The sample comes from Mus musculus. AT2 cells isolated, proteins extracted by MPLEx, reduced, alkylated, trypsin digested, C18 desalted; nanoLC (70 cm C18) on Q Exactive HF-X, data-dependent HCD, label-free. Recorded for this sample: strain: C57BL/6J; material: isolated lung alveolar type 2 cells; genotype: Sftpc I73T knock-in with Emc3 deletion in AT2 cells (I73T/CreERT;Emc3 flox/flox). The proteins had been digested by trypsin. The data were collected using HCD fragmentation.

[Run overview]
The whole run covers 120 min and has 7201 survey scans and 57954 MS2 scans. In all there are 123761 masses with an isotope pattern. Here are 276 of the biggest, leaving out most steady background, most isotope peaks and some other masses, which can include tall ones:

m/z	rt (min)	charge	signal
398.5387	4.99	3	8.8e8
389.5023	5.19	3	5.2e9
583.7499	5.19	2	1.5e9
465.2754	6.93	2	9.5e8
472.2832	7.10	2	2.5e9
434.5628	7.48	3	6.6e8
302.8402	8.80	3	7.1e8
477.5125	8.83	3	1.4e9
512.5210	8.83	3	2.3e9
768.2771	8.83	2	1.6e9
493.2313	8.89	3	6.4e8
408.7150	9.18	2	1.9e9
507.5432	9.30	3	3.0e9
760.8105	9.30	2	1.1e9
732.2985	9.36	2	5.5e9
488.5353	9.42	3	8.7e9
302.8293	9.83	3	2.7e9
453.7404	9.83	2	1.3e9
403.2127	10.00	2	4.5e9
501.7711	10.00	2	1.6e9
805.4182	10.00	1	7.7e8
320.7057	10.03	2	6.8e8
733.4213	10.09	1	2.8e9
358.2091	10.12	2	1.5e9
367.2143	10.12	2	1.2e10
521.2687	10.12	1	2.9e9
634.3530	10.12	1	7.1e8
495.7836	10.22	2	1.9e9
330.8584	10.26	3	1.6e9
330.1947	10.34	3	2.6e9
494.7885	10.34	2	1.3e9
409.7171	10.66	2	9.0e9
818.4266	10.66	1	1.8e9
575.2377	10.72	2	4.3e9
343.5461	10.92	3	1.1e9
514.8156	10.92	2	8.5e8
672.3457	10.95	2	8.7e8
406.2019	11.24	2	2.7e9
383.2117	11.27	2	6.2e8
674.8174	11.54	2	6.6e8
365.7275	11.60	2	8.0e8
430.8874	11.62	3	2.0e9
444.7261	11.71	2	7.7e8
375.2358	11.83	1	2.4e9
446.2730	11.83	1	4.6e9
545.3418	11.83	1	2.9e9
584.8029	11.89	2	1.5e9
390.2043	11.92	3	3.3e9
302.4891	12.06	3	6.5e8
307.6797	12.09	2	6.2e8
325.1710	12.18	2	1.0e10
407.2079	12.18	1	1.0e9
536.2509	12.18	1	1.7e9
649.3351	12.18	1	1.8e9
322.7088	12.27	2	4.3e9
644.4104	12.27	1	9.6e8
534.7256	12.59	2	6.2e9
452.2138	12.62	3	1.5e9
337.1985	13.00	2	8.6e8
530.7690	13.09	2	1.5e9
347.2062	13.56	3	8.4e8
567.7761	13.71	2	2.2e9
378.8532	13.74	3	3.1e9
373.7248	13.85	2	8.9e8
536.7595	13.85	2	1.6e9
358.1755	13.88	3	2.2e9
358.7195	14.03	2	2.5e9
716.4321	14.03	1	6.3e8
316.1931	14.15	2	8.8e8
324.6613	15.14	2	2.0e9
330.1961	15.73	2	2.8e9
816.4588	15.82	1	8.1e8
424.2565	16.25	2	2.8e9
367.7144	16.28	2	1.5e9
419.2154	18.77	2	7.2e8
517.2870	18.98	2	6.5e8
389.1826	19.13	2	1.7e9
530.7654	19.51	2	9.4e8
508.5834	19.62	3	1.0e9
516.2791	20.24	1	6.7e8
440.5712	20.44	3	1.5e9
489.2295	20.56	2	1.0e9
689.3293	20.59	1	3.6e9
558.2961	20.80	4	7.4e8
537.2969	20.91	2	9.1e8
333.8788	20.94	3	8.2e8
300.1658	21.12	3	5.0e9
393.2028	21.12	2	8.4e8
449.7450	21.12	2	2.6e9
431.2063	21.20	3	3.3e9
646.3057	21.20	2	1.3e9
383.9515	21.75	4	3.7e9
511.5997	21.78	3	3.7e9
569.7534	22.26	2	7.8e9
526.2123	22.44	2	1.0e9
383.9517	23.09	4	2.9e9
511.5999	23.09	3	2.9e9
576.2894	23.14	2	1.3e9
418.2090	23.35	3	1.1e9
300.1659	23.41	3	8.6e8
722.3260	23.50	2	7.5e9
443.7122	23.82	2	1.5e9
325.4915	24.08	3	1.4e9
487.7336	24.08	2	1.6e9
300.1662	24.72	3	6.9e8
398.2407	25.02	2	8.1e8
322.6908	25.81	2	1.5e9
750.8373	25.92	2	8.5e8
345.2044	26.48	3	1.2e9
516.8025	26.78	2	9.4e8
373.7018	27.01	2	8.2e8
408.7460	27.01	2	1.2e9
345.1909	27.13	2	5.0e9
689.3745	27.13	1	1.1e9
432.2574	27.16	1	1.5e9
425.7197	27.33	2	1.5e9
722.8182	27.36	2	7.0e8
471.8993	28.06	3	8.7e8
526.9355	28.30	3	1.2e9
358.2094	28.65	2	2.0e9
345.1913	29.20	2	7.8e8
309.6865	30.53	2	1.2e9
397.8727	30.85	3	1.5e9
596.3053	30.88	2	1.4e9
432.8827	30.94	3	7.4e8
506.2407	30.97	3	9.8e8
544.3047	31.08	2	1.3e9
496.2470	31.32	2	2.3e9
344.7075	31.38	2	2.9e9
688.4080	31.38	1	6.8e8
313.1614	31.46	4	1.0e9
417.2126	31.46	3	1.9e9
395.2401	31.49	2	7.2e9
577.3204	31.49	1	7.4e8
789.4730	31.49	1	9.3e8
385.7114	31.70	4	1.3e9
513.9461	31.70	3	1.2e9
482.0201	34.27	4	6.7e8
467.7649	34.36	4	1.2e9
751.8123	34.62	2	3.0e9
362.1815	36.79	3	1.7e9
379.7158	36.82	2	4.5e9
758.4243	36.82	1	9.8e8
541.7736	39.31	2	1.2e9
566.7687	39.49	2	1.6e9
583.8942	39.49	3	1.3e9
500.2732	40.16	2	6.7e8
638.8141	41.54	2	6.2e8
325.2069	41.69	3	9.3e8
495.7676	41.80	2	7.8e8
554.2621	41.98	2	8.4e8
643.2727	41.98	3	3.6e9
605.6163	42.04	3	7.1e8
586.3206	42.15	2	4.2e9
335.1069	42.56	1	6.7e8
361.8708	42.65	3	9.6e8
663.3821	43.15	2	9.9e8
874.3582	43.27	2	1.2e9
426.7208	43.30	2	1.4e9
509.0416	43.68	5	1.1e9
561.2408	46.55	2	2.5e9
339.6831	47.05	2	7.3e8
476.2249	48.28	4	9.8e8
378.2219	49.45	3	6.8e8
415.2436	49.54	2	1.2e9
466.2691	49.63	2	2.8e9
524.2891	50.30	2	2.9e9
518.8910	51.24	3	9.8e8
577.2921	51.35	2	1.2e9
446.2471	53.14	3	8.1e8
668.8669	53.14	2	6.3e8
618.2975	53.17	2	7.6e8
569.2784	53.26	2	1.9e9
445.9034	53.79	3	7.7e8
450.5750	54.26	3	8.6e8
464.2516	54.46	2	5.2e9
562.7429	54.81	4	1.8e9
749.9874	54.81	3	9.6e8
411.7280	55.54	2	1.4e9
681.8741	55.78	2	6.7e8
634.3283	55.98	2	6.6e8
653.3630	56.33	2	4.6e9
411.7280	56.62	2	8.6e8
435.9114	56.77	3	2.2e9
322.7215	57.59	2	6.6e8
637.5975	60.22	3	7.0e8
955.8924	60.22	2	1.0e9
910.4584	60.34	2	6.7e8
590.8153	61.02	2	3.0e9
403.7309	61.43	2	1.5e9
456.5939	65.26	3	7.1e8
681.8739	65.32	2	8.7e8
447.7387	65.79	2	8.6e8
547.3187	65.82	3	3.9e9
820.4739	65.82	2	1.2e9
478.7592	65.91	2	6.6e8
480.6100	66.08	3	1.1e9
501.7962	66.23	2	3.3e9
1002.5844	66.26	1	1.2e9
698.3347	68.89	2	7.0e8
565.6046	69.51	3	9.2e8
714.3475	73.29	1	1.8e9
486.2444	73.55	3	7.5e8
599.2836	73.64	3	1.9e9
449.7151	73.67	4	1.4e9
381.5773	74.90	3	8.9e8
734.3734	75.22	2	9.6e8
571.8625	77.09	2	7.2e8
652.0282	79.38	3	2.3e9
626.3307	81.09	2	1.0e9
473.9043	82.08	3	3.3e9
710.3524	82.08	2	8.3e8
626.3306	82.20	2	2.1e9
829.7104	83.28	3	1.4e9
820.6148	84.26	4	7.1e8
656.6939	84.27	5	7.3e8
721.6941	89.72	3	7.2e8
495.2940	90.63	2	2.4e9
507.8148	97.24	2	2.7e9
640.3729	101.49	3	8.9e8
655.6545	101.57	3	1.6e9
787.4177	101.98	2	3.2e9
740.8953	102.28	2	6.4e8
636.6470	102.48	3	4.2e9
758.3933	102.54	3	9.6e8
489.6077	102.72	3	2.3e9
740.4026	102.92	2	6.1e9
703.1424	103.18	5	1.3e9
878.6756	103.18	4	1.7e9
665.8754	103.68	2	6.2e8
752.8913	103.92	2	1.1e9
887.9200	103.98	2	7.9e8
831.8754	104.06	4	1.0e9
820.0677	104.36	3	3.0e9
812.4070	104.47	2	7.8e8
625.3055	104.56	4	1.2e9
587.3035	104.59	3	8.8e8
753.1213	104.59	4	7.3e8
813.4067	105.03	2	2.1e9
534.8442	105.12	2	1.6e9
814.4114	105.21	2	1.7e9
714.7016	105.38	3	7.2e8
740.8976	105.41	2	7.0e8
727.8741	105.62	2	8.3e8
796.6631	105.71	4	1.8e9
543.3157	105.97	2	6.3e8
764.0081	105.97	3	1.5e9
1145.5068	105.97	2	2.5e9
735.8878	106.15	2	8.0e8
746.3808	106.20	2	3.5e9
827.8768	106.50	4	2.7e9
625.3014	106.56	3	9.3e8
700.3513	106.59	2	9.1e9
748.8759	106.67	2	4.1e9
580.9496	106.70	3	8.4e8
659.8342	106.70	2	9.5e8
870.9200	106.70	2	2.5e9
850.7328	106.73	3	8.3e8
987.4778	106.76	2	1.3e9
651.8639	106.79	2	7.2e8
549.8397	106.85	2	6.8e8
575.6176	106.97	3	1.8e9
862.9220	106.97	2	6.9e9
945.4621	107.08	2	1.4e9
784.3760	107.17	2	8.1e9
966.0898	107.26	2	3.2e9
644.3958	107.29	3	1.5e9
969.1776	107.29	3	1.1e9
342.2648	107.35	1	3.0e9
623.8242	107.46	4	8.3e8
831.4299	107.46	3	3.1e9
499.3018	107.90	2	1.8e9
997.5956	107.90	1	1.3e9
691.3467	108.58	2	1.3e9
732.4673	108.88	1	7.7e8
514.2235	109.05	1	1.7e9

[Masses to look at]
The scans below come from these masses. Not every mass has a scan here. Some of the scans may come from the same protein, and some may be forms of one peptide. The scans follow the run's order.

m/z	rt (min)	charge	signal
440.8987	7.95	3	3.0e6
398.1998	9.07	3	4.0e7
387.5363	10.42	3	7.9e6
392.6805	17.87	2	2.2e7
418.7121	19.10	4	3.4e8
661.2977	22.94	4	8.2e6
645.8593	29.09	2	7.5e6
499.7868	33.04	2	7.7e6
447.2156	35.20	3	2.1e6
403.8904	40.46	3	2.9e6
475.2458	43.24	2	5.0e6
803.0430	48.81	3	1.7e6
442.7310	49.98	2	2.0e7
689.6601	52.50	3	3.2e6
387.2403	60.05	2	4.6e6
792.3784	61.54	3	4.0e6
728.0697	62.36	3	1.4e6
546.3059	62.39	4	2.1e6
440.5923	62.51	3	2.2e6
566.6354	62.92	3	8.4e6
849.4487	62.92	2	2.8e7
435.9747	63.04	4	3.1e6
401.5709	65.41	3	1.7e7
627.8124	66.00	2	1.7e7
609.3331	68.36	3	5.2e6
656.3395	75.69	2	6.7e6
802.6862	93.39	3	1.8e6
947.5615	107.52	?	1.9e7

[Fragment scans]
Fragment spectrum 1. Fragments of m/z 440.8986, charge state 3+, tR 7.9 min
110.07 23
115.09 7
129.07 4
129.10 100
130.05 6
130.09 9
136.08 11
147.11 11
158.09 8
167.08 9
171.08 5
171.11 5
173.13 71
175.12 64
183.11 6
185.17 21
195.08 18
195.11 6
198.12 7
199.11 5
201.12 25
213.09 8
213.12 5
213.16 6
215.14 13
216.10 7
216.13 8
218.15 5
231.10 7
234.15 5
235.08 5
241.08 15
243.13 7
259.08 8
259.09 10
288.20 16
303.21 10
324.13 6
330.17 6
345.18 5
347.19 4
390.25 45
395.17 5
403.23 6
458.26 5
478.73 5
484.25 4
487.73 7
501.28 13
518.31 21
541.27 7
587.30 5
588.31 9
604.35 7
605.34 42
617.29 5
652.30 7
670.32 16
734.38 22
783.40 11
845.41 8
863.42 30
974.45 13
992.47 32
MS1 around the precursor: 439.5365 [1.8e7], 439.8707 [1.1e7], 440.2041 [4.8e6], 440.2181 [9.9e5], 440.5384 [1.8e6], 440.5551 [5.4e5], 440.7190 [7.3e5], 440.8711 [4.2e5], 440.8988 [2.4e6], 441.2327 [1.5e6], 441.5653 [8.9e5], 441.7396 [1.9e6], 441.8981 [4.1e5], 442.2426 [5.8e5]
Likeliest peptide: KSLEEESQSKR 0.99
Annotation:
158.09,y(1)-NH3
175.12,y(1)
198.12,b(2)-H2O
199.11,b(2)-NH3
216.13,b(2)
303.21,y(2)
330.17,internal SLE
390.25,y(3)
458.26,b(4)
487.73,y(8)-H2O²⁺
501.28,y(4)-NH3
518.31,y(4)
587.30,b(5)
588.31,y(5)-NH3
605.34,y(5)
734.38,y(6)
845.41,y(7)-H2O
863.42,y(7)
974.45,y(8)-H2O
992.47,y(8)

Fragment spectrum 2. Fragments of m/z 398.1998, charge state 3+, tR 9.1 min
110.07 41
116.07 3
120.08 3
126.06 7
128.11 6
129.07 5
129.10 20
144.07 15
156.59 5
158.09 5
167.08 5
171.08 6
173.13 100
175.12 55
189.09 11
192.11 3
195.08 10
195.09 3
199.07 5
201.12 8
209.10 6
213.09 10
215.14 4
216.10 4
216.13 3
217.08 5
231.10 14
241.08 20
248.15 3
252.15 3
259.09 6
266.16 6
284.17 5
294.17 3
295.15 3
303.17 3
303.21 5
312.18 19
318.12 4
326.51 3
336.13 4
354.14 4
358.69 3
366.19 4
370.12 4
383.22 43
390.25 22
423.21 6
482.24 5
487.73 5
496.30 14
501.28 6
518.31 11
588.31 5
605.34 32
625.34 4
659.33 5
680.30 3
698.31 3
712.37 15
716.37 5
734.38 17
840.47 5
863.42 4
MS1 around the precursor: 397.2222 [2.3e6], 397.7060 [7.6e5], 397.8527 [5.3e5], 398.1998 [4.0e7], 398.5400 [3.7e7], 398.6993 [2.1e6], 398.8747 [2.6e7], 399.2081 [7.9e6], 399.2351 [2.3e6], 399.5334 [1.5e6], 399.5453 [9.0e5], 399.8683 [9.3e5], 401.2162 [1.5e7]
Relative to scan 1, this peptide measures about 128.10 Da lighter. Recurring here: that scan's y(1), y(2), y(3), y(4), y(5), y(6) and y(7).
Likeliest peptide: SLEEESQSKR 0.99
Annotation:
158.09,y(1)-NH3
173.13,a(2)
175.12,y(1)
189.09,internal ES-CO
199.07,internal ES-H2O
201.12,b(2)
216.10,internal SQ
216.13,internal SK
217.08,internal ES
231.10,internal EE-CO
241.08,internal EE-H2O
259.09,internal EE
294.17,y(5)-H2O²⁺
303.17,y(5)²⁺
303.21,y(2)
358.69,y(6)-H2O²⁺
390.25,y(3)
423.21,y(7)-H2O²⁺
487.73,y(8)-H2O²⁺
501.28,y(4)-NH3
518.31,y(4)
588.31,y(5)-NH3
605.34,y(5)
716.37,y(6)-H2O
734.38,y(6)
863.42,y(7)

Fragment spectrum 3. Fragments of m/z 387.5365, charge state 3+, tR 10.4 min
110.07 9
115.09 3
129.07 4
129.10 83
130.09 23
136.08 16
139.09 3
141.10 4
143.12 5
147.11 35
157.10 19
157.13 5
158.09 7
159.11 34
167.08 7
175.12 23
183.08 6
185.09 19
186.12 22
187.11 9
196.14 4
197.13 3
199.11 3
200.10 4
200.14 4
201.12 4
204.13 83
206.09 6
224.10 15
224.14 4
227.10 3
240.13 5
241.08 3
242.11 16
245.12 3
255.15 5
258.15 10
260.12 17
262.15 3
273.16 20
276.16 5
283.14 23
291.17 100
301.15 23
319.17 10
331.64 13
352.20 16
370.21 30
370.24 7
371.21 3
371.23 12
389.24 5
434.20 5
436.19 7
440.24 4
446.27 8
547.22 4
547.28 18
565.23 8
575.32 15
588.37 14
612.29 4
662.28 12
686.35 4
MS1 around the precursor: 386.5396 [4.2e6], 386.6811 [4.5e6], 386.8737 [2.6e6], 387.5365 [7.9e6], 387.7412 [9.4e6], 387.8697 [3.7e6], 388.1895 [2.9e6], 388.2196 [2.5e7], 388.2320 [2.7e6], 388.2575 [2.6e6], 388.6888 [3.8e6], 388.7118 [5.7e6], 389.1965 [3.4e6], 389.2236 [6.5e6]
Likeliest peptide: VASDLDRQEK 0.90
Annotation:
129.10,y(1)-H2O
130.09,y(1)-NH3
143.12,a(2)
147.11,y(1)
240.13,b(3)-H2O
258.15,b(3)
276.16,y(2)

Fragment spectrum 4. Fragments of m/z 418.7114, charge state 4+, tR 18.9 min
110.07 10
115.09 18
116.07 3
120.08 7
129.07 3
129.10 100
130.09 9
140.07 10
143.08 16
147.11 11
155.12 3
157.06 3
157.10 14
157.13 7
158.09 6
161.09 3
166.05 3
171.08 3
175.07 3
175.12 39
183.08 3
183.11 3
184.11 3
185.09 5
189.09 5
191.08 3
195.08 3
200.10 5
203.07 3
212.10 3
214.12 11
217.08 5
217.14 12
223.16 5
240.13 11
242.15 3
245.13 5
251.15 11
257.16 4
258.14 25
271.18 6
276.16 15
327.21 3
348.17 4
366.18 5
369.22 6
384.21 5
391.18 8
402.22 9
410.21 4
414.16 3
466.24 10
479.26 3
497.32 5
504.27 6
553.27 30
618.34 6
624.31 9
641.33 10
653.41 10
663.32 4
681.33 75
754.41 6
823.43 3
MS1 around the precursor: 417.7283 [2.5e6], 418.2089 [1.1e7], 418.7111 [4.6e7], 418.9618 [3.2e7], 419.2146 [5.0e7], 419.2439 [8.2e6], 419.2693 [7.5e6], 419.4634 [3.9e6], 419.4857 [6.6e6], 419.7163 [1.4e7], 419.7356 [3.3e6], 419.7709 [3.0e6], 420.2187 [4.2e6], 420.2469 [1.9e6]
Likeliest peptide: AAQTSDSEKIHLDEK 0.99
Annotation:
110.07,imm. H
115.09,a(2)
129.10,y(1)-H2O
130.09,y(1)-NH3
143.08,b(2)
147.11,y(1)
258.14,y(2)-H2O
276.16,y(2)
366.18,internal HLD
391.18,y(3)
479.26,internal IHLD
504.27,y(4)
641.33,y(5)
754.41,y(6)

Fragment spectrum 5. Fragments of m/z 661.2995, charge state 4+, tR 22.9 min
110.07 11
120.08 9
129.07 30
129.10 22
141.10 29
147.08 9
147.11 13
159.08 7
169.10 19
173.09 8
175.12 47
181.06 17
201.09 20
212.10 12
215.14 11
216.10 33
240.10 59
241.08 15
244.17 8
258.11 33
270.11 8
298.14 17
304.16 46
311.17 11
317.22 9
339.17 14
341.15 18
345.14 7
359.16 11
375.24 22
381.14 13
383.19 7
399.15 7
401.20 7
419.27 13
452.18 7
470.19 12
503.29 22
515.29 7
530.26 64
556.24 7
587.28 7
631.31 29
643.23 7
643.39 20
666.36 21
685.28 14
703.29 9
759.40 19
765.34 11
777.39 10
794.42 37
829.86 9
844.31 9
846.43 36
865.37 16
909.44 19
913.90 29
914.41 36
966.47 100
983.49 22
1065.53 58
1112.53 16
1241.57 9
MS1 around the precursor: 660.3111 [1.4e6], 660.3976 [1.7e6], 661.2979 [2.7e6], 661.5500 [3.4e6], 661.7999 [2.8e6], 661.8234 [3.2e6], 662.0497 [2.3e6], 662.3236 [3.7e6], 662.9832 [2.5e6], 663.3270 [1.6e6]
Likeliest peptide: SQEGTAEIPAEC[+57.0215]QEEHSKTPEER 0.99
Annotation:
110.07,imm. H
141.10,internal PA-CO
159.08,internal GT
169.10,internal PA
173.09,internal TA
175.12,y(1)
201.09,internal AE
216.10,b(2)
298.14,internal PAE
304.16,y(2)
345.14,b(3)
359.16,internal EGTA
530.26,y(4)
556.24,b(6)-H2O
631.31,y(5)
685.28,b(7)-H2O
703.29,b(7)
759.40,y(6)
765.34,y(12)²⁺
829.86,y(13)²⁺
846.43,y(7)
865.37,y(14)²⁺
913.90,y(15)²⁺
914.41,y(15)²⁺ 13C
983.49,y(8)
1112.53,y(9)
1241.57,y(10)
Probable co-eluting peptide: EQVGDQYQTVR (2+), giving b(2) 258.11, y(3) 375.24, y(4) 503.29, y(5) 666.36, y(6) 794.42, y(7) 909.44, y(8) 966.47, y(9) 1065.53

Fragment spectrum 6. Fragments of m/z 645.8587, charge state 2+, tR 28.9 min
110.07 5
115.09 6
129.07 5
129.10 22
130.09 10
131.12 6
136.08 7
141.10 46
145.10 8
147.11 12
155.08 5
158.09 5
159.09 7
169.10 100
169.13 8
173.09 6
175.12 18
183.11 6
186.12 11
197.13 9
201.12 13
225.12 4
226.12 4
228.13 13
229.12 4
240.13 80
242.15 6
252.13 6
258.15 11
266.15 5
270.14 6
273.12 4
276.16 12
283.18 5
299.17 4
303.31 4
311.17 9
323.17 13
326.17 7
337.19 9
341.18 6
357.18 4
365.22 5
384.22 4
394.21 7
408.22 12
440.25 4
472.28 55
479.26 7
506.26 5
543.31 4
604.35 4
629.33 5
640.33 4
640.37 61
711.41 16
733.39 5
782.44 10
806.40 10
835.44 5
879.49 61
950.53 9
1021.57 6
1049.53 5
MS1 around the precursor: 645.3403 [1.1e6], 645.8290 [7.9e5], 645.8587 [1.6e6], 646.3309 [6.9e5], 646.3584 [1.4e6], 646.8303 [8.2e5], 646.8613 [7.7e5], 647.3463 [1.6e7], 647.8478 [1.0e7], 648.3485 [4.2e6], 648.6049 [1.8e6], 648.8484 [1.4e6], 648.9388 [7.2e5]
Likeliest peptide: TAPAAPAAPAPVEK 0.99
Annotation:
129.10,y(1)-H2O
130.09,y(1)-NH3
145.10,a(2)
147.11,y(1)
155.08,b(2)-H2O
173.09,b(2)
240.13,internal APA
242.15,a(3)
252.13,b(3)-H2O
258.15,y(2)-H2O
266.15,internal PAP
270.14,b(3)
276.16,y(2)
311.17,internal APAA
323.17,b(4)-H2O
326.17,internal PVE
337.19,internal PAAP
341.18,b(4)
365.22,internal PAPV
394.21,b(5)-H2O
408.22,internal PAAPA
440.25,y(9)²⁺
472.28,y(4)
479.26,internal PAAPAA
543.31,y(5)
640.37,y(6)
711.41,y(7)
782.44,y(8)
879.49,y(9)
950.53,y(10)
1021.57,y(11)

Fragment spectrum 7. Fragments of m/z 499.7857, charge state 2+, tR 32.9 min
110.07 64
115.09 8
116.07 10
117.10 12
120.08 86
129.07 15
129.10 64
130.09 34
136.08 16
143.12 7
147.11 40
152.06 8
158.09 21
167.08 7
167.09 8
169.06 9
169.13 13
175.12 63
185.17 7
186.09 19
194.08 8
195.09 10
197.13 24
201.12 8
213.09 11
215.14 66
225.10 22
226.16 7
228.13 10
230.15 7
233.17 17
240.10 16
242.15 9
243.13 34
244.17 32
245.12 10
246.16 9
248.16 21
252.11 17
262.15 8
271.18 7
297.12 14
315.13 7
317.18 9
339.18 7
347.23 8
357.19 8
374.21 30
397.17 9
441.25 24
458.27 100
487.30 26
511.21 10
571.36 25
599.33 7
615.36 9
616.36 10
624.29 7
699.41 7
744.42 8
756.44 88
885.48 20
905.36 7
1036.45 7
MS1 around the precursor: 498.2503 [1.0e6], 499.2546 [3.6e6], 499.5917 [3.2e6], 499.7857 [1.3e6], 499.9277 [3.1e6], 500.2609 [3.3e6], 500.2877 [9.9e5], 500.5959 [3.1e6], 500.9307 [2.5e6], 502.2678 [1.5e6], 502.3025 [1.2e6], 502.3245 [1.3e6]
Likeliest peptide: LEGQIPVSR 0.99
Annotation:
158.09,y(1)-NH3
175.12,y(1)
215.14,a(2)
243.13,b(2)
245.12,y(2)-NH3
262.15,y(2)
297.12,internal EGQ-H2O
315.13,internal EGQ
441.25,y(4)-NH3
458.27,y(4)
571.36,y(5)
699.41,y(6)
756.44,y(7)
885.48,y(8)

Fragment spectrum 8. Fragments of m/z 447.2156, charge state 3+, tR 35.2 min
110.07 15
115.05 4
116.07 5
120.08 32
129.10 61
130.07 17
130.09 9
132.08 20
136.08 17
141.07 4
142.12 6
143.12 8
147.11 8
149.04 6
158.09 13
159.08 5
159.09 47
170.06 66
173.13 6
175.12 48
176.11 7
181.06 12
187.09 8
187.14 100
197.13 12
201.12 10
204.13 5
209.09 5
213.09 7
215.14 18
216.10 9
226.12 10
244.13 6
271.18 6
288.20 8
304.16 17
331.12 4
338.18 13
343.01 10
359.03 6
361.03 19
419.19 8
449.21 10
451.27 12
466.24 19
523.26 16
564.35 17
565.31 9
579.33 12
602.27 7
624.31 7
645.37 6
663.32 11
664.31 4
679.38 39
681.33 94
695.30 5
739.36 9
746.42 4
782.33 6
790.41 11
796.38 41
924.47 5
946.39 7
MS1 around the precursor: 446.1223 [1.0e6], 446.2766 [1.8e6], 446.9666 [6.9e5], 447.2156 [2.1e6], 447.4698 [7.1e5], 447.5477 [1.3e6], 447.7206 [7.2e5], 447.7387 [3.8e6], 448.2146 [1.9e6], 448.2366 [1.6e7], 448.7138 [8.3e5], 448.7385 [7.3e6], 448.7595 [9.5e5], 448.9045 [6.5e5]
Likeliest peptide: WNDKGC[+57.0215]LQYR 0.99
Annotation:
136.08,imm. Y
158.09,y(1)-NH3
159.09,imm. W
175.12,y(1)
338.18,y(2)
449.21,y(3)-NH3
466.24,y(3)
579.33,y(4)
739.36,y(5)
796.38,y(6)
924.47,y(7)

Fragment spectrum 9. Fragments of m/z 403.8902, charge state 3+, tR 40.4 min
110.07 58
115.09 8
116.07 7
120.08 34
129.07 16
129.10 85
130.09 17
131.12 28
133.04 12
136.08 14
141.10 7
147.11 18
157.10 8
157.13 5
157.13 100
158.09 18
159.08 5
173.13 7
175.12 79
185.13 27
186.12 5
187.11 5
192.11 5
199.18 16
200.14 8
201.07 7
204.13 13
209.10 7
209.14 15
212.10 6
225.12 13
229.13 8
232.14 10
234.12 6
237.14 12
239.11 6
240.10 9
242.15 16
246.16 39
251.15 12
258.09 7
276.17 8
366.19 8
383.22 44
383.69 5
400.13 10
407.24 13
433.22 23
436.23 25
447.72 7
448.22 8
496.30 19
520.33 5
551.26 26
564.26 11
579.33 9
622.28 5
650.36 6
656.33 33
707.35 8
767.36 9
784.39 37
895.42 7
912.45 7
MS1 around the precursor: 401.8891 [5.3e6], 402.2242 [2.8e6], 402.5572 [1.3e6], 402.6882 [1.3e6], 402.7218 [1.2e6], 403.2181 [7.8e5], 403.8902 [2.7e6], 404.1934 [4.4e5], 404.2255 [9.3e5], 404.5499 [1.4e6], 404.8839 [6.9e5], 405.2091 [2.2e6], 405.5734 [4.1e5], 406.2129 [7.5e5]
Likeliest peptide: ALLQQC[+57.0215]LHAR 0.99
Annotation:
110.07,imm. H
133.04,imm. C(cam)
157.13,a(2)
158.09,y(1)-NH3
175.12,y(1)
185.13,b(2)
192.11,y(3)²⁺
209.10,internal HA
229.13,y(2)-NH3
242.15,internal LQ
246.16,y(2)
251.15,internal LH
366.19,y(3)-NH3
383.22,y(3)
448.22,y(7)-NH3²⁺
496.30,y(4)
656.33,y(5)
767.36,y(6)-NH3
784.39,y(6)
895.42,y(7)-NH3
912.45,y(7)

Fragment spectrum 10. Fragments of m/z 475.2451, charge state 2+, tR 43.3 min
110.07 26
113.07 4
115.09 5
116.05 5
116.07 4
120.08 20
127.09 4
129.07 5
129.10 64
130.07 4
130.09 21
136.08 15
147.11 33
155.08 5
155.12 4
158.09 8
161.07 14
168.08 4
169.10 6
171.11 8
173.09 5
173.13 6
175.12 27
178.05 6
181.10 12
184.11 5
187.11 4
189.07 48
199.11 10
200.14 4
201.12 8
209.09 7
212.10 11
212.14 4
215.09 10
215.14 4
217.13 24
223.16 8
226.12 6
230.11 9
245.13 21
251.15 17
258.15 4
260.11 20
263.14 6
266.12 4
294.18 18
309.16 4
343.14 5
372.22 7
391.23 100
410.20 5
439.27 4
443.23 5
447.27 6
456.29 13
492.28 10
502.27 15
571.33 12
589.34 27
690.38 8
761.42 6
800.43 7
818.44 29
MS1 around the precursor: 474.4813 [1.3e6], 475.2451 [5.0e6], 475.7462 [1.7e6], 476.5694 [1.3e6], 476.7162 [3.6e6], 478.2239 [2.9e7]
Likeliest peptide: MGATPTPFK 0.99
Annotation:
120.08,imm. F
129.07,internal GA
129.10,y(1)-H2O
130.09,y(1)-NH3
147.11,y(1)
155.08,internal AT-H2O
161.07,a(2)
171.11,internal TP-CO
173.09,internal AT
181.10,internal TP-H2O
189.07,b(2)
199.11,internal TP
212.10,internal GAT-H2O
217.13,internal PF-CO
230.11,internal GAT
245.13,internal PF
260.11,b(3)
294.18,y(2)
343.14,b(4)-H2O
391.23,y(3)
443.23,internal PTPF
492.28,y(4)
571.33,y(5)-H2O
589.34,y(5)
690.38,y(6)
761.42,y(7)
800.43,y(8)-H2O
818.44,y(8)

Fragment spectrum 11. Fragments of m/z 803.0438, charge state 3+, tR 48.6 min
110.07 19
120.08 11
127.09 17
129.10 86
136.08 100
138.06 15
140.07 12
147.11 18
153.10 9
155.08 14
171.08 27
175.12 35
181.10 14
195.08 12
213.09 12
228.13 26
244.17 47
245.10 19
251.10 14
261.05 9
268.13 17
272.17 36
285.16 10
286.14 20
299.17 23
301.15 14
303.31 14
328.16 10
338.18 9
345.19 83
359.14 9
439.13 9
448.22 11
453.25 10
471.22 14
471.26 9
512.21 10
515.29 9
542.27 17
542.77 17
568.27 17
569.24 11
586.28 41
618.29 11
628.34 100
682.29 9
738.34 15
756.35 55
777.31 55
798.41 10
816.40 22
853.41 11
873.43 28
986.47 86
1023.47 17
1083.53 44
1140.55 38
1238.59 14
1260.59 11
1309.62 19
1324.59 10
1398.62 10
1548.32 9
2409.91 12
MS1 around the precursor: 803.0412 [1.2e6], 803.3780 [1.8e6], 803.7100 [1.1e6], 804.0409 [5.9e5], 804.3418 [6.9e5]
Likeliest peptide: DGIKGDP[+15.9949]GPP[+15.9949]GPM[+15.9949]GPP[+15.9949]GGMP[+15.9949]GLP[+15.9949]GR 0.40; alternatively DGIKGDP[+15.9949]GPP[+15.9949]GP[+15.9949]MGPP[+15.9949]GGMP[+15.9949]GLP[+15.9949]GR 0.35
Annotation for the leading candidate:
127.09,internal GP-CO
155.08,internal GP
171.08,internal P[+15.9949]G
175.12,y(1)
245.10,internal PM[+15.9949]
268.13,b(3)-H2O
286.14,b(3)
301.15,internal KGD
328.16,y(3)-NH3
345.19,y(3)
359.14,internal GPM[+15.9949]G
453.25,b(5)-H2O
471.26,b(5)
512.21,internal PP[+15.9949]GPM[+15.9949]
515.29,y(5)
542.27,y(11)²⁺
542.77,y(11)²⁺ 13C
568.27,b(6)-H2O
569.24,internal PP[+15.9949]GPM[+15.9949]G
586.28,b(6)
628.34,y(6)
738.34,b(8)-H2O
756.35,b(8)
816.40,y(8)
853.41,b(9)
873.43,y(9)
986.47,y(10)
1023.47,b(11)
1083.53,y(11)
1140.55,y(12)
1260.59,b(14)-CH4SO
1324.59,b(14)

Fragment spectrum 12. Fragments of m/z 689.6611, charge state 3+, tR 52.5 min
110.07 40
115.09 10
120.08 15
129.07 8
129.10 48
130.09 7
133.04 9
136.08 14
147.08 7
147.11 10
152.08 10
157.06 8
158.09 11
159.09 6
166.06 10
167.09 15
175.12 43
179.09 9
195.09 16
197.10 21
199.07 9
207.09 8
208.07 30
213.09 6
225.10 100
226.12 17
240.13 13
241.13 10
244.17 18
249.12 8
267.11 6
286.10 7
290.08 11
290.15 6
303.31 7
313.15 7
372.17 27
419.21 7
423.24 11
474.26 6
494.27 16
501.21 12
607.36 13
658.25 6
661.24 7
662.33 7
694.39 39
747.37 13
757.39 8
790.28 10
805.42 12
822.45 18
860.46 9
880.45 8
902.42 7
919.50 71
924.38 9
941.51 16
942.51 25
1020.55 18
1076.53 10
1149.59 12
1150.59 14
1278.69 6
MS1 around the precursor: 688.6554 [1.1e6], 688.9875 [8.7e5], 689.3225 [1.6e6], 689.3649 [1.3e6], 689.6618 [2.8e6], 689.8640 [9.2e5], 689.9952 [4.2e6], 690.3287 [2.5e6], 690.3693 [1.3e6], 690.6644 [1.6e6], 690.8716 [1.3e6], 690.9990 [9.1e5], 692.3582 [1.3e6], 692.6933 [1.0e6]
Likeliest peptide: SHFEC[+57.0215]EKETPQSLAFTR 0.99
Annotation:
110.07,imm. H
120.08,imm. F
133.04,imm. C(cam)
158.09,y(1)-NH3
175.12,y(1)
197.10,a(2)
207.09,b(2)-H2O
225.10,b(2)
226.12,internal PQ
249.12,internal FT
290.08,internal EC[+57.0215]
313.15,internal PQS
372.17,b(3)
423.24,y(3)
494.27,y(4)
501.21,b(4)
607.36,y(5)
661.24,b(5)
694.39,y(6)
790.28,b(6)
805.42,y(7)-NH3
822.45,y(7)
919.50,y(8)
1020.55,y(9)
1149.59,y(10)
1150.59,y(10) 13C

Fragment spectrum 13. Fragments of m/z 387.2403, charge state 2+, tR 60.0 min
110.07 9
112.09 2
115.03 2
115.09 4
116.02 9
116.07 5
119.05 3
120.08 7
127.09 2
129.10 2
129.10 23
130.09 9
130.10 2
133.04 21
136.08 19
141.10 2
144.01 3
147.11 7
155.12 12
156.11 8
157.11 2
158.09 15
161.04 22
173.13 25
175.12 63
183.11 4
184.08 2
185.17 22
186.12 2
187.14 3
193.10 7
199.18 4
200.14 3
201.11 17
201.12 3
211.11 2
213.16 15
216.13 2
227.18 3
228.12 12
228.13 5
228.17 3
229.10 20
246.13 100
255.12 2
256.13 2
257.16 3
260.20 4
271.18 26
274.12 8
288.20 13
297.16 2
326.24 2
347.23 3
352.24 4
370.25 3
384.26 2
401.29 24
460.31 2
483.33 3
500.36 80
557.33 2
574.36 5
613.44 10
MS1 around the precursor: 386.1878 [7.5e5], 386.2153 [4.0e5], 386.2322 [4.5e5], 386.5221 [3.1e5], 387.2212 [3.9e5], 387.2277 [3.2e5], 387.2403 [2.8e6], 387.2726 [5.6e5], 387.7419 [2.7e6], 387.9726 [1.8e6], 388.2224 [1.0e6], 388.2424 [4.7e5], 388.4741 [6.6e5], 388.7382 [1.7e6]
Likeliest peptide: not identified

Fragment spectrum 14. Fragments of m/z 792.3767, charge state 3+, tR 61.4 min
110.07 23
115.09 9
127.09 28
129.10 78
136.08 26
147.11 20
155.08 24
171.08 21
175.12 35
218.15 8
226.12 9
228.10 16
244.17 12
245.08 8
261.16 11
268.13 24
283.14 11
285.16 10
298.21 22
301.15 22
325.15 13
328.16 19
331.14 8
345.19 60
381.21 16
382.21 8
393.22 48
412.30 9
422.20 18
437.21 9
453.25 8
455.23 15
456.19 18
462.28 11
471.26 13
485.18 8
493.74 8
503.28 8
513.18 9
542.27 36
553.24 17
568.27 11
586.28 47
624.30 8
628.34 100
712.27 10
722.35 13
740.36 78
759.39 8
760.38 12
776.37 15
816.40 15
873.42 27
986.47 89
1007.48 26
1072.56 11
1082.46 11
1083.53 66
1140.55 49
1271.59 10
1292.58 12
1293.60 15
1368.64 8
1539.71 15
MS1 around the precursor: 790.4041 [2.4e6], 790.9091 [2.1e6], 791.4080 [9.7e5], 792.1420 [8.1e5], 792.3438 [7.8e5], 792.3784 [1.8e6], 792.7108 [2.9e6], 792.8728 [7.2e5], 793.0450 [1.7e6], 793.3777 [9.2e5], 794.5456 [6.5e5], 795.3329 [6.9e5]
Likeliest peptide: DGIKGDPGPP[+15.9949]GPMGPP[+15.9949]GGMP[+15.9949]GLP[+15.9949]GR 0.70
Annotation:
127.09,internal PG-CO
155.08,internal PG
171.08,internal P[+15.9949]G
175.12,y(1)
228.10,internal P[+15.9949]GG
268.13,b(3)-H2O
301.15,internal KGD
325.15,internal GPP[+15.9949]G
328.16,y(3)-NH3
345.19,y(3)
422.20,internal PGPP[+15.9949]G
437.21,y(9)²⁺
453.25,b(5)-H2O
456.19,internal P[+15.9949]GPMG
471.26,b(5)
493.74,y(10)²⁺
542.27,y(11)²⁺
553.24,internal PP[+15.9949]GPMG
568.27,b(6)-H2O
586.28,b(6)
628.34,y(6)
722.35,b(8)-H2O
740.36,b(8)
759.39,y(7)
816.40,y(8)
873.42,y(9)
986.47,y(10)
1007.48,b(11)
1083.53,y(11)
1140.55,y(12)
1271.59,y(13)
1368.64,y(14)

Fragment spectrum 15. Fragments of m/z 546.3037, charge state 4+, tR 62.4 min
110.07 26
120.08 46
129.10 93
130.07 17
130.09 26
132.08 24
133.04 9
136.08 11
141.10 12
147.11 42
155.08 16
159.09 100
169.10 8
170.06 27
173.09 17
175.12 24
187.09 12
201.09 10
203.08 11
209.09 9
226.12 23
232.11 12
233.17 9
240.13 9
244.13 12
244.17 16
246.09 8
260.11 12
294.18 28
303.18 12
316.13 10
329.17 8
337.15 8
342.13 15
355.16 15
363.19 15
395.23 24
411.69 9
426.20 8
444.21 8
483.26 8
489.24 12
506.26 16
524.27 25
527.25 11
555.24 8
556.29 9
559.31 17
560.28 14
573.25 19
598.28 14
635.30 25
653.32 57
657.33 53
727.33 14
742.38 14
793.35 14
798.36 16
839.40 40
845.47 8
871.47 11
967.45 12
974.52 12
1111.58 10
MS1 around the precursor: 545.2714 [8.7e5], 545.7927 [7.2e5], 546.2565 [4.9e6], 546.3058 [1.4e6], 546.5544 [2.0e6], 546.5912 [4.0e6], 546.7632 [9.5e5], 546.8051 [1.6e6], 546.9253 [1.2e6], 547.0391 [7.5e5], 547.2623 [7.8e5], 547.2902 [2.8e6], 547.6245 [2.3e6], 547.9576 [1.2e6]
Likeliest peptide: DKLKSELVANNVTLPAGEQR 0.90
Annotation:
175.12,y(1)
226.12,b(2)-H2O
244.13,b(2)
303.18,y(2)
329.17,y(6)²⁺
489.24,y(4)
560.28,y(5)
657.33,y(6)
871.47,y(8)
Probable co-eluting peptide: AEKDEPGAWEETFK (3+), giving y(1) 147.11, b(2) 201.09, y(2) 294.18, y(3) 395.23, b(4) 444.21, y(4) 524.27, b(5) 573.25, y(5) 653.32, b(7) 727.33, b(8) 798.36, y(6) 839.40, y(8) 967.45

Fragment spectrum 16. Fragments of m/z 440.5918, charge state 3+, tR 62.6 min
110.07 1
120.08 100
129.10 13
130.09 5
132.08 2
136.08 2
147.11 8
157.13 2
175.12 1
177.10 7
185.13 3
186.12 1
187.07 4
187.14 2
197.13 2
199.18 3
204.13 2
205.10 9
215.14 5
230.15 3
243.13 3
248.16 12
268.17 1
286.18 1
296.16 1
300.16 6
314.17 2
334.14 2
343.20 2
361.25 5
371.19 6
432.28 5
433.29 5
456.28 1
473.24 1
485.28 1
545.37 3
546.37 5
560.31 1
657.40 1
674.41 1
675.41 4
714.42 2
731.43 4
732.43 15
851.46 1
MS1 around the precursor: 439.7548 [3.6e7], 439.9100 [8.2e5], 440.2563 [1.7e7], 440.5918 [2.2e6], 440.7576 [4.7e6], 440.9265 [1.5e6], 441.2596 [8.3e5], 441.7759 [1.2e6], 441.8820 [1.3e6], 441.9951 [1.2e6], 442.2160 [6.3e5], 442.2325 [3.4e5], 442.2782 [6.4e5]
Likeliest peptide: LIELYKEAGVGK 0.90
Annotation:
129.10,y(1)-H2O
130.09,y(1)-NH3
136.08,imm. Y
147.11,y(1)
186.12,y(2)-H2O
199.18,a(2)
204.13,y(2)
286.18,y(3)-NH3
343.20,y(4)-NH3
560.31,y(6)
851.46,y(8)
Probable co-eluting peptide: FGELALTK (2+), giving b(2) 205.10, y(2) 248.16, b(3) 334.14, y(3) 361.25, y(4) 432.28, y(5) 545.37, y(6) 674.41, y(7) 731.43

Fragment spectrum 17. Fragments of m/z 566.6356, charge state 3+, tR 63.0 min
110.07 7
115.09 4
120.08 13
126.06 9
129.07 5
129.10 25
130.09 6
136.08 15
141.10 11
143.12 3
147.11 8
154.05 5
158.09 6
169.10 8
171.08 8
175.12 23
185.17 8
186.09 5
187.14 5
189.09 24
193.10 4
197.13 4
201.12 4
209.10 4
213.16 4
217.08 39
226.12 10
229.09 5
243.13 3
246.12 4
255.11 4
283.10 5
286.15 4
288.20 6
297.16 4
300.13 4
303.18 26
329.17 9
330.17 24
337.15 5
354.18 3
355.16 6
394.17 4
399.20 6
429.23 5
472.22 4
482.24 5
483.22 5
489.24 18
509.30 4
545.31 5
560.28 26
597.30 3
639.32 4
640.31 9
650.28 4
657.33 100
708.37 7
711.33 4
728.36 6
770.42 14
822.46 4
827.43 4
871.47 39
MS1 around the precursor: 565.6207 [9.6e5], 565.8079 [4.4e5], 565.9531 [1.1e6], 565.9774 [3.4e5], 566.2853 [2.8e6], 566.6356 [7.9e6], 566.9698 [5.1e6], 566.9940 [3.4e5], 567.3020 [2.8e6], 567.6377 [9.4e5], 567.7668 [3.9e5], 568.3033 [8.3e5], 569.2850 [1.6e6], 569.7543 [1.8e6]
Compared with scan 15, the neutral mass is about 484.30 Da lighter. Shared peaks include that scan's y(1), y(2), y(4), y(5), y(6), y(6)²⁺ and y(8).
Likeliest peptide: SELVANNVTLPAGEQR 0.99
Annotation:
129.07,internal AG
141.10,internal PA-CO
158.09,y(1)-NH3
169.10,internal PA
175.12,y(1)
185.17,internal LV-CO
186.09,internal AN
189.09,a(2)
201.12,internal VT
213.16,internal LV
217.08,b(2)
226.12,internal PAG
229.09,internal NN
243.13,internal EL
286.15,y(2)-NH3
300.13,internal ANN
303.18,y(2)
329.17,y(6)²⁺
330.17,b(3)
355.16,internal PAGE
399.20,internal VANN
429.23,b(4)
472.22,y(4)-NH3
483.22,internal PAGEQ
489.24,y(4)
560.28,y(5)
639.32,y(6)-H2O
640.31,y(6)-NH3
657.33,y(6)
711.33,b(7)-NH3
728.36,b(7)
770.42,y(7)
827.43,b(8)
871.47,y(8)

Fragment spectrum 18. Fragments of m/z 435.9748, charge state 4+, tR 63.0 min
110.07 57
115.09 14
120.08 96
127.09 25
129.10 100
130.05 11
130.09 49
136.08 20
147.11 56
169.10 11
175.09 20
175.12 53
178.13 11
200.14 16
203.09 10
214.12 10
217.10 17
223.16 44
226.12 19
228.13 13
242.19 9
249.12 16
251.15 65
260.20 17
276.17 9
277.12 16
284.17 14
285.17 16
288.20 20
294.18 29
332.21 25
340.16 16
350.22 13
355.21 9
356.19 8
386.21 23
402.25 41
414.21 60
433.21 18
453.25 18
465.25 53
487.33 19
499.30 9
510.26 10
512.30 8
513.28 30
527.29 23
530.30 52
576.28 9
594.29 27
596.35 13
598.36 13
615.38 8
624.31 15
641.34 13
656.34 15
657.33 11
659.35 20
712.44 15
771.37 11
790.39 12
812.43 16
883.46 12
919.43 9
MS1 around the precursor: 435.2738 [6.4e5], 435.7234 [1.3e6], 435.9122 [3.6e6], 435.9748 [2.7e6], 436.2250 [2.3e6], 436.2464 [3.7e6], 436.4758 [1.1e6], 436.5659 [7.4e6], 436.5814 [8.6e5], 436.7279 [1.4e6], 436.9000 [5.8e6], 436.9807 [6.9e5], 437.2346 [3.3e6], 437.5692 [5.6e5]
Likeliest peptide: RQELEAMASELQAHK 0.99
Annotation:
110.07,imm. H
129.10,y(1)-H2O
130.09,y(1)-NH3
147.11,y(1)
284.17,y(2)
285.17,b(2)
355.21,y(3)
386.21,a(3)
414.21,b(3)
499.30,a(4)
527.29,b(4)
596.35,y(5)
656.34,b(5)
812.43,y(7)
883.46,y(8)
Probable co-eluting peptide: IKFEMEQNLR (3+), giving y(1) 175.12, b(2) 242.19, y(2) 288.20, y(3) 402.25, y(4) 530.30, y(5) 659.35, y(6) 790.39, y(7) 919.43

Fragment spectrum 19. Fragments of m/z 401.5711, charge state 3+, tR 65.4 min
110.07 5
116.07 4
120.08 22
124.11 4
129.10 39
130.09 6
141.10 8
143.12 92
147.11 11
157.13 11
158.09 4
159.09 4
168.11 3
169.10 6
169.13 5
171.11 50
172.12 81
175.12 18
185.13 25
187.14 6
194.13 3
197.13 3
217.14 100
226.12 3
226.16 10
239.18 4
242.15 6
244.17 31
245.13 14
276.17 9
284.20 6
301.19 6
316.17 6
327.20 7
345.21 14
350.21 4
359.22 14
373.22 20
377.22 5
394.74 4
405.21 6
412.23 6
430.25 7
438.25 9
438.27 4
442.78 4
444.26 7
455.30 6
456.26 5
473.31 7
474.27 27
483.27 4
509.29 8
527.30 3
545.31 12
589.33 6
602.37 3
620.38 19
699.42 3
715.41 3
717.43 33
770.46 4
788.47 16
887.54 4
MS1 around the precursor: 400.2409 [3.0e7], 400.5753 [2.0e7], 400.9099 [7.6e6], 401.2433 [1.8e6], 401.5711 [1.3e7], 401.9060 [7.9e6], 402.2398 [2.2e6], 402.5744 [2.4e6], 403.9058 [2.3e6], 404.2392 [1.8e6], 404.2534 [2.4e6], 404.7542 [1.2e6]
Likeliest peptide: MIAVAPFKTPK 0.99
Annotation:
120.08,imm. F
129.10,y(1)-H2O
130.09,y(1)-NH3
147.11,y(1)
217.14,a(2)
226.16,y(2)-H2O
242.15,internal AVA
244.17,y(2)
245.13,b(2)
284.20,internal IAV
316.17,b(3)
327.20,y(3)-H2O
345.21,y(3)
350.21,y(6)-H2O²⁺
359.22,y(6)²⁺
373.22,internal PFK
377.22,internal FKT
394.74,y(7)²⁺
444.26,internal APFK
455.30,y(4)-H2O
473.31,y(4)
474.27,internal PFKT
602.37,y(5)-H2O
620.38,y(5)
699.42,y(6)-H2O
717.43,y(6)
770.46,y(7)-H2O
788.47,y(7)
887.54,y(8)

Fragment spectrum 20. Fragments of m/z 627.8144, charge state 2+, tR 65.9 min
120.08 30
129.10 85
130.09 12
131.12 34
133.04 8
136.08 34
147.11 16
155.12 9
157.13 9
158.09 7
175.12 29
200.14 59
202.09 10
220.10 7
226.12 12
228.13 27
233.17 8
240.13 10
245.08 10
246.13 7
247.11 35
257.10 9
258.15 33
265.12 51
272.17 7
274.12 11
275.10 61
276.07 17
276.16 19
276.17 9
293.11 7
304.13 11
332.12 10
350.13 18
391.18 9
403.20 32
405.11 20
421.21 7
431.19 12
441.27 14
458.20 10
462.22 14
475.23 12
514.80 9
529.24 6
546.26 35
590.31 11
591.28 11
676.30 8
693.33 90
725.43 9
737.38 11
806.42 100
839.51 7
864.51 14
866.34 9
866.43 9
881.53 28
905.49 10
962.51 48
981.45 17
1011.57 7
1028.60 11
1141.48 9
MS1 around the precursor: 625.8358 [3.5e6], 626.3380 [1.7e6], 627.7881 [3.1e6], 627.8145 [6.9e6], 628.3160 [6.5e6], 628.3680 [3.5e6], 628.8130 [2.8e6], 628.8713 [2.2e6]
Likeliest peptide: EYGVIFANGER 0.99
Annotation:
120.08,imm. F
136.08,imm. Y
158.09,y(1)-NH3
175.12,y(1)
265.12,a(2)
275.10,b(2)-H2O
293.11,b(2)
332.12,b(3)-H2O
350.13,b(3)
431.19,b(4)-H2O
458.20,y(4)-NH3
475.23,y(4)
529.24,y(5)-NH3
546.26,y(5)
676.30,y(6)-NH3
693.33,y(6)
806.42,y(7)
905.49,y(8)
962.51,y(9)

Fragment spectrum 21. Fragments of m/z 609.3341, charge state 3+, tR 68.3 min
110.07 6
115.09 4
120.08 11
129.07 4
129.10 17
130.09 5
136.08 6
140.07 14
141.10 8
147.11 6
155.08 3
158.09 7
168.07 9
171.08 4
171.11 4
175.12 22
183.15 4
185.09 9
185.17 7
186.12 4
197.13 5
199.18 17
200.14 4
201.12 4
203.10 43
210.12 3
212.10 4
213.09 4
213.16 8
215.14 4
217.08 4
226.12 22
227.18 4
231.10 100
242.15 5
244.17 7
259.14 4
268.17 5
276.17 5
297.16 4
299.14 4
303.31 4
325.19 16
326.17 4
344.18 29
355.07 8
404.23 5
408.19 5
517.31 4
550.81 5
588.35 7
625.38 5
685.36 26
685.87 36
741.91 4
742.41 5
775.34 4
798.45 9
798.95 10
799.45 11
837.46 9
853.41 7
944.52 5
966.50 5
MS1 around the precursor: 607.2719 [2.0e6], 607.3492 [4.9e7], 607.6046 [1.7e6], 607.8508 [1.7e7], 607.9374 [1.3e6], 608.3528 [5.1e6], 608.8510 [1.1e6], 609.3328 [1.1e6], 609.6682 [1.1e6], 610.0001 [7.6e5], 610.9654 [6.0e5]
Likeliest peptide: TELLPGDRENLAIQTR 0.99
Annotation:
155.08,internal PG
158.09,y(1)-NH3
175.12,y(1)
199.18,internal LL-CO
203.10,a(2)
213.09,b(2)-H2O
227.18,internal LL
231.10,b(2)
242.15,internal IQ
259.14,y(2)-NH3
268.17,internal LPG
276.17,y(2)
326.17,b(3)-H2O
344.18,b(3)
404.23,y(3)
517.31,y(4)
550.81,y(9)²⁺
588.35,y(5)
685.36,y(12)²⁺
685.87,y(12)²⁺ 13C
741.91,y(13)²⁺
742.41,y(13)²⁺ 13C
798.45,y(14)²⁺
798.95,y(14)²⁺ 13C
799.45,y(14)²⁺ 13C2
944.52,y(8)

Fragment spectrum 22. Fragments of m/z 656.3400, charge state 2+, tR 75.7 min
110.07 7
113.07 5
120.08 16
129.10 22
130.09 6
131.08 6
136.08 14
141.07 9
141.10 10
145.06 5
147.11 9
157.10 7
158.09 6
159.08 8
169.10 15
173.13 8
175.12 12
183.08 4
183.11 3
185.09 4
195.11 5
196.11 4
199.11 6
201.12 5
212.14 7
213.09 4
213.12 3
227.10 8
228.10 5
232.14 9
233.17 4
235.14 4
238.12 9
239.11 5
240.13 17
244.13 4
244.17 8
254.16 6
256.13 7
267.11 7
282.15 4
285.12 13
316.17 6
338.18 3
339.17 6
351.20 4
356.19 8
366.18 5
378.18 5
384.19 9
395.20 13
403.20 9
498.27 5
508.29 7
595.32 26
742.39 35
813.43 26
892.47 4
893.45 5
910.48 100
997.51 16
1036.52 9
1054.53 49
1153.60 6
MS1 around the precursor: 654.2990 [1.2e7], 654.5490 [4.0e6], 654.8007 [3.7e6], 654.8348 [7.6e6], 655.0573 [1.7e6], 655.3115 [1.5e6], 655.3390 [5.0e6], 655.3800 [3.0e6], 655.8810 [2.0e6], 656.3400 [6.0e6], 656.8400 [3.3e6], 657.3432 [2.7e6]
Likeliest peptide: GTVGSPAFSIYGR 0.99
Annotation:
120.08,imm. F
129.10,internal VG-CO
131.08,a(2)
136.08,imm. Y
141.07,b(2)-H2O
141.10,internal PA-CO
145.06,internal GS
157.10,internal VG
158.09,y(1)-NH3
159.08,b(2)
169.10,internal PA
173.13,internal TV-CO
175.12,y(1)
183.11,internal TV-H2O
185.09,internal SP
201.12,internal TV
232.14,y(2)
238.12,internal SPA-H2O
240.13,b(3)-H2O
244.13,internal VGS
256.13,internal SPA
316.17,internal PAF
378.18,y(3)-NH3
384.19,b(5)-H2O
395.20,y(3)
403.20,internal SPAF
508.29,y(4)
595.32,y(5)
742.39,y(6)
813.43,y(7)
892.47,y(8)-H2O
893.45,y(8)-NH3
910.48,y(8)
997.51,y(9)
1036.52,y(10)-H2O
1054.53,y(10)
1153.60,y(11)

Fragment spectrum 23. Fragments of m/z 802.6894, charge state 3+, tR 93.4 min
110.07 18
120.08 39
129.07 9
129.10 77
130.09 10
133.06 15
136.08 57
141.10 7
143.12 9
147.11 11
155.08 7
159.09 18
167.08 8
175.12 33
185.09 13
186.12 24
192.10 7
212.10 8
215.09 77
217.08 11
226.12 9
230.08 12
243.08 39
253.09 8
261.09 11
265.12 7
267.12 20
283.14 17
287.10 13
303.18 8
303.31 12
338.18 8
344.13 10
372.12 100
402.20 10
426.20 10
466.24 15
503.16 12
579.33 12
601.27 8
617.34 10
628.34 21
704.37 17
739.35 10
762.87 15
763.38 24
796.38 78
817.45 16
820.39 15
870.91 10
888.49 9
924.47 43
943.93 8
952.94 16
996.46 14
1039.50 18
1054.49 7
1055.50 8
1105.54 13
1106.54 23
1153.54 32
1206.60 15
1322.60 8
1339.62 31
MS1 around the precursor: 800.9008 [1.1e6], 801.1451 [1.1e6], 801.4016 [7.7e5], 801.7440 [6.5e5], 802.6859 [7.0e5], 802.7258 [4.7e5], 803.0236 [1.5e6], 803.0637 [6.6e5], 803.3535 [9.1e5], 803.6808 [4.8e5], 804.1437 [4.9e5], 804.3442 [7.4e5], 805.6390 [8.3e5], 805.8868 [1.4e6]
Likeliest peptide: C[+39.9949]VEMYTDGKWNDKGC[+57.0215]LQYR 0.40
Annotation:
136.08,imm. Y
159.09,imm. W
175.12,y(1)
186.12,internal GK
215.09,a(2)
217.08,internal TD
230.08,internal ND
243.08,b(2)
261.09,internal EM
265.12,internal YT
338.18,y(2)
344.13,a(3)
372.12,b(3)
402.20,internal TDGK
466.24,y(3)
503.16,b(4)
579.33,y(4)
739.35,y(5)
762.87,y(12)²⁺
763.38,y(12)²⁺ 13C
796.38,y(6)
820.39,y(13)²⁺
870.91,y(14)²⁺
924.47,y(7)
943.93,y(15)-NH3²⁺
1039.50,y(8)
1153.54,y(9)
1322.60,y(10)-NH3
1339.62,y(10)

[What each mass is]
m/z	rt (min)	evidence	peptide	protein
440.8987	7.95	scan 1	KSLEEESQSKR	Ppl
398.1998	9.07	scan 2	SLEEESQSKR	Ppl
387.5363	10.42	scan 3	VASDLDRQEK	Ppl
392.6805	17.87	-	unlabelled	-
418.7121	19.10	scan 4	AAQTSDSEKIHLDEK	Taldo1
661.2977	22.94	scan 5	SQEGTAEIPAEC[+57.0215]QEEHSKTPEER	Tnks1bp1
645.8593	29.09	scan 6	TAPAAPAAPAPVEK	H1-3
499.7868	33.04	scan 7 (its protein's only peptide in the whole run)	LEGQIPVSR	H2-DMa (rests on one peptide)
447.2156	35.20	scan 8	WNDKGC[+57.0215]LQYR	Sftpa1
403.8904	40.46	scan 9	ALLQQC[+57.0215]LHAR	Dtd2
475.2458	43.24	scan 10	MGATPTPFK	Tjp2
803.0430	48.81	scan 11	DGIKGDP[+15.9949]GPP[+15.9949]GPM[+15.9949]GPP[+15.9949]GGMP[+15.9949]GLP[+15.9949]GR (only a guess)	Sftpa1, if the peptide is right
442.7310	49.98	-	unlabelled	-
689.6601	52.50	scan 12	SHFEC[+57.0215]EKETPQSLAFTR	Tjp2
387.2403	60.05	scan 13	unlabelled	-
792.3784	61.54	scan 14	DGIKGDPGPP[+15.9949]GPMGPP[+15.9949]GGMP[+15.9949]GLP[+15.9949]GR (uncertain)	Sftpa1, if the peptide is right
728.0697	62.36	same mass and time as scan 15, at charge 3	DKLKSELVANNVTLPAGEQR	Tmpo
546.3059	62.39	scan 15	DKLKSELVANNVTLPAGEQR	Tmpo
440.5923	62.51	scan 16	LIELYKEAGVGK	Taldo1
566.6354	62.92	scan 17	SELVANNVTLPAGEQR	Tmpo
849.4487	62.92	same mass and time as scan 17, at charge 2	SELVANNVTLPAGEQR	Tmpo
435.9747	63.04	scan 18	RQELEAMASELQAHK	Ppl
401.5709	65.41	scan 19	MIAVAPFKTPK	Gsta4
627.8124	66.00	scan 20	EYGVIFANGER	Cyp2b10
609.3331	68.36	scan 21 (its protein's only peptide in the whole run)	TELLPGDRENLAIQTR	Igfbp7 (rests on one peptide)
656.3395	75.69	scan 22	GTVGSPAFSIYGR	Cimap1b
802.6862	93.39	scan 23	C[+39.9949]VEMYTDGKWNDKGC[+57.0215]LQYR (only a guess)	Sftpa1, if the peptide is right
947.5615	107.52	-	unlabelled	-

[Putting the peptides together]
- Scans 1, 2, 3 and 18: 4 peptides of Periplakin (Ppl, Q9R269). These scans cover residues 512-521, 650-664 and 1520-1530 of its 1755 residues.
- Scans 4 and 16: 2 peptides of Transaldolase (Taldo1, Q93092). These scans cover residues 125-136 and 278-292 of its 337 residues.
- Scans 10 and 12: 2 peptides of Tight junction protein 2 (Tjp2, Q9Z0U1). These scans cover residues 432-440 and 591-607 of its 1167 residues.
- Scans 15 and 17: 2 peptides of Lamina-associated polypeptide 2, isoforms beta/delta/epsilon/gamma (Tmpo, Q61029). These scans cover residues 14-33 of its 452 residues.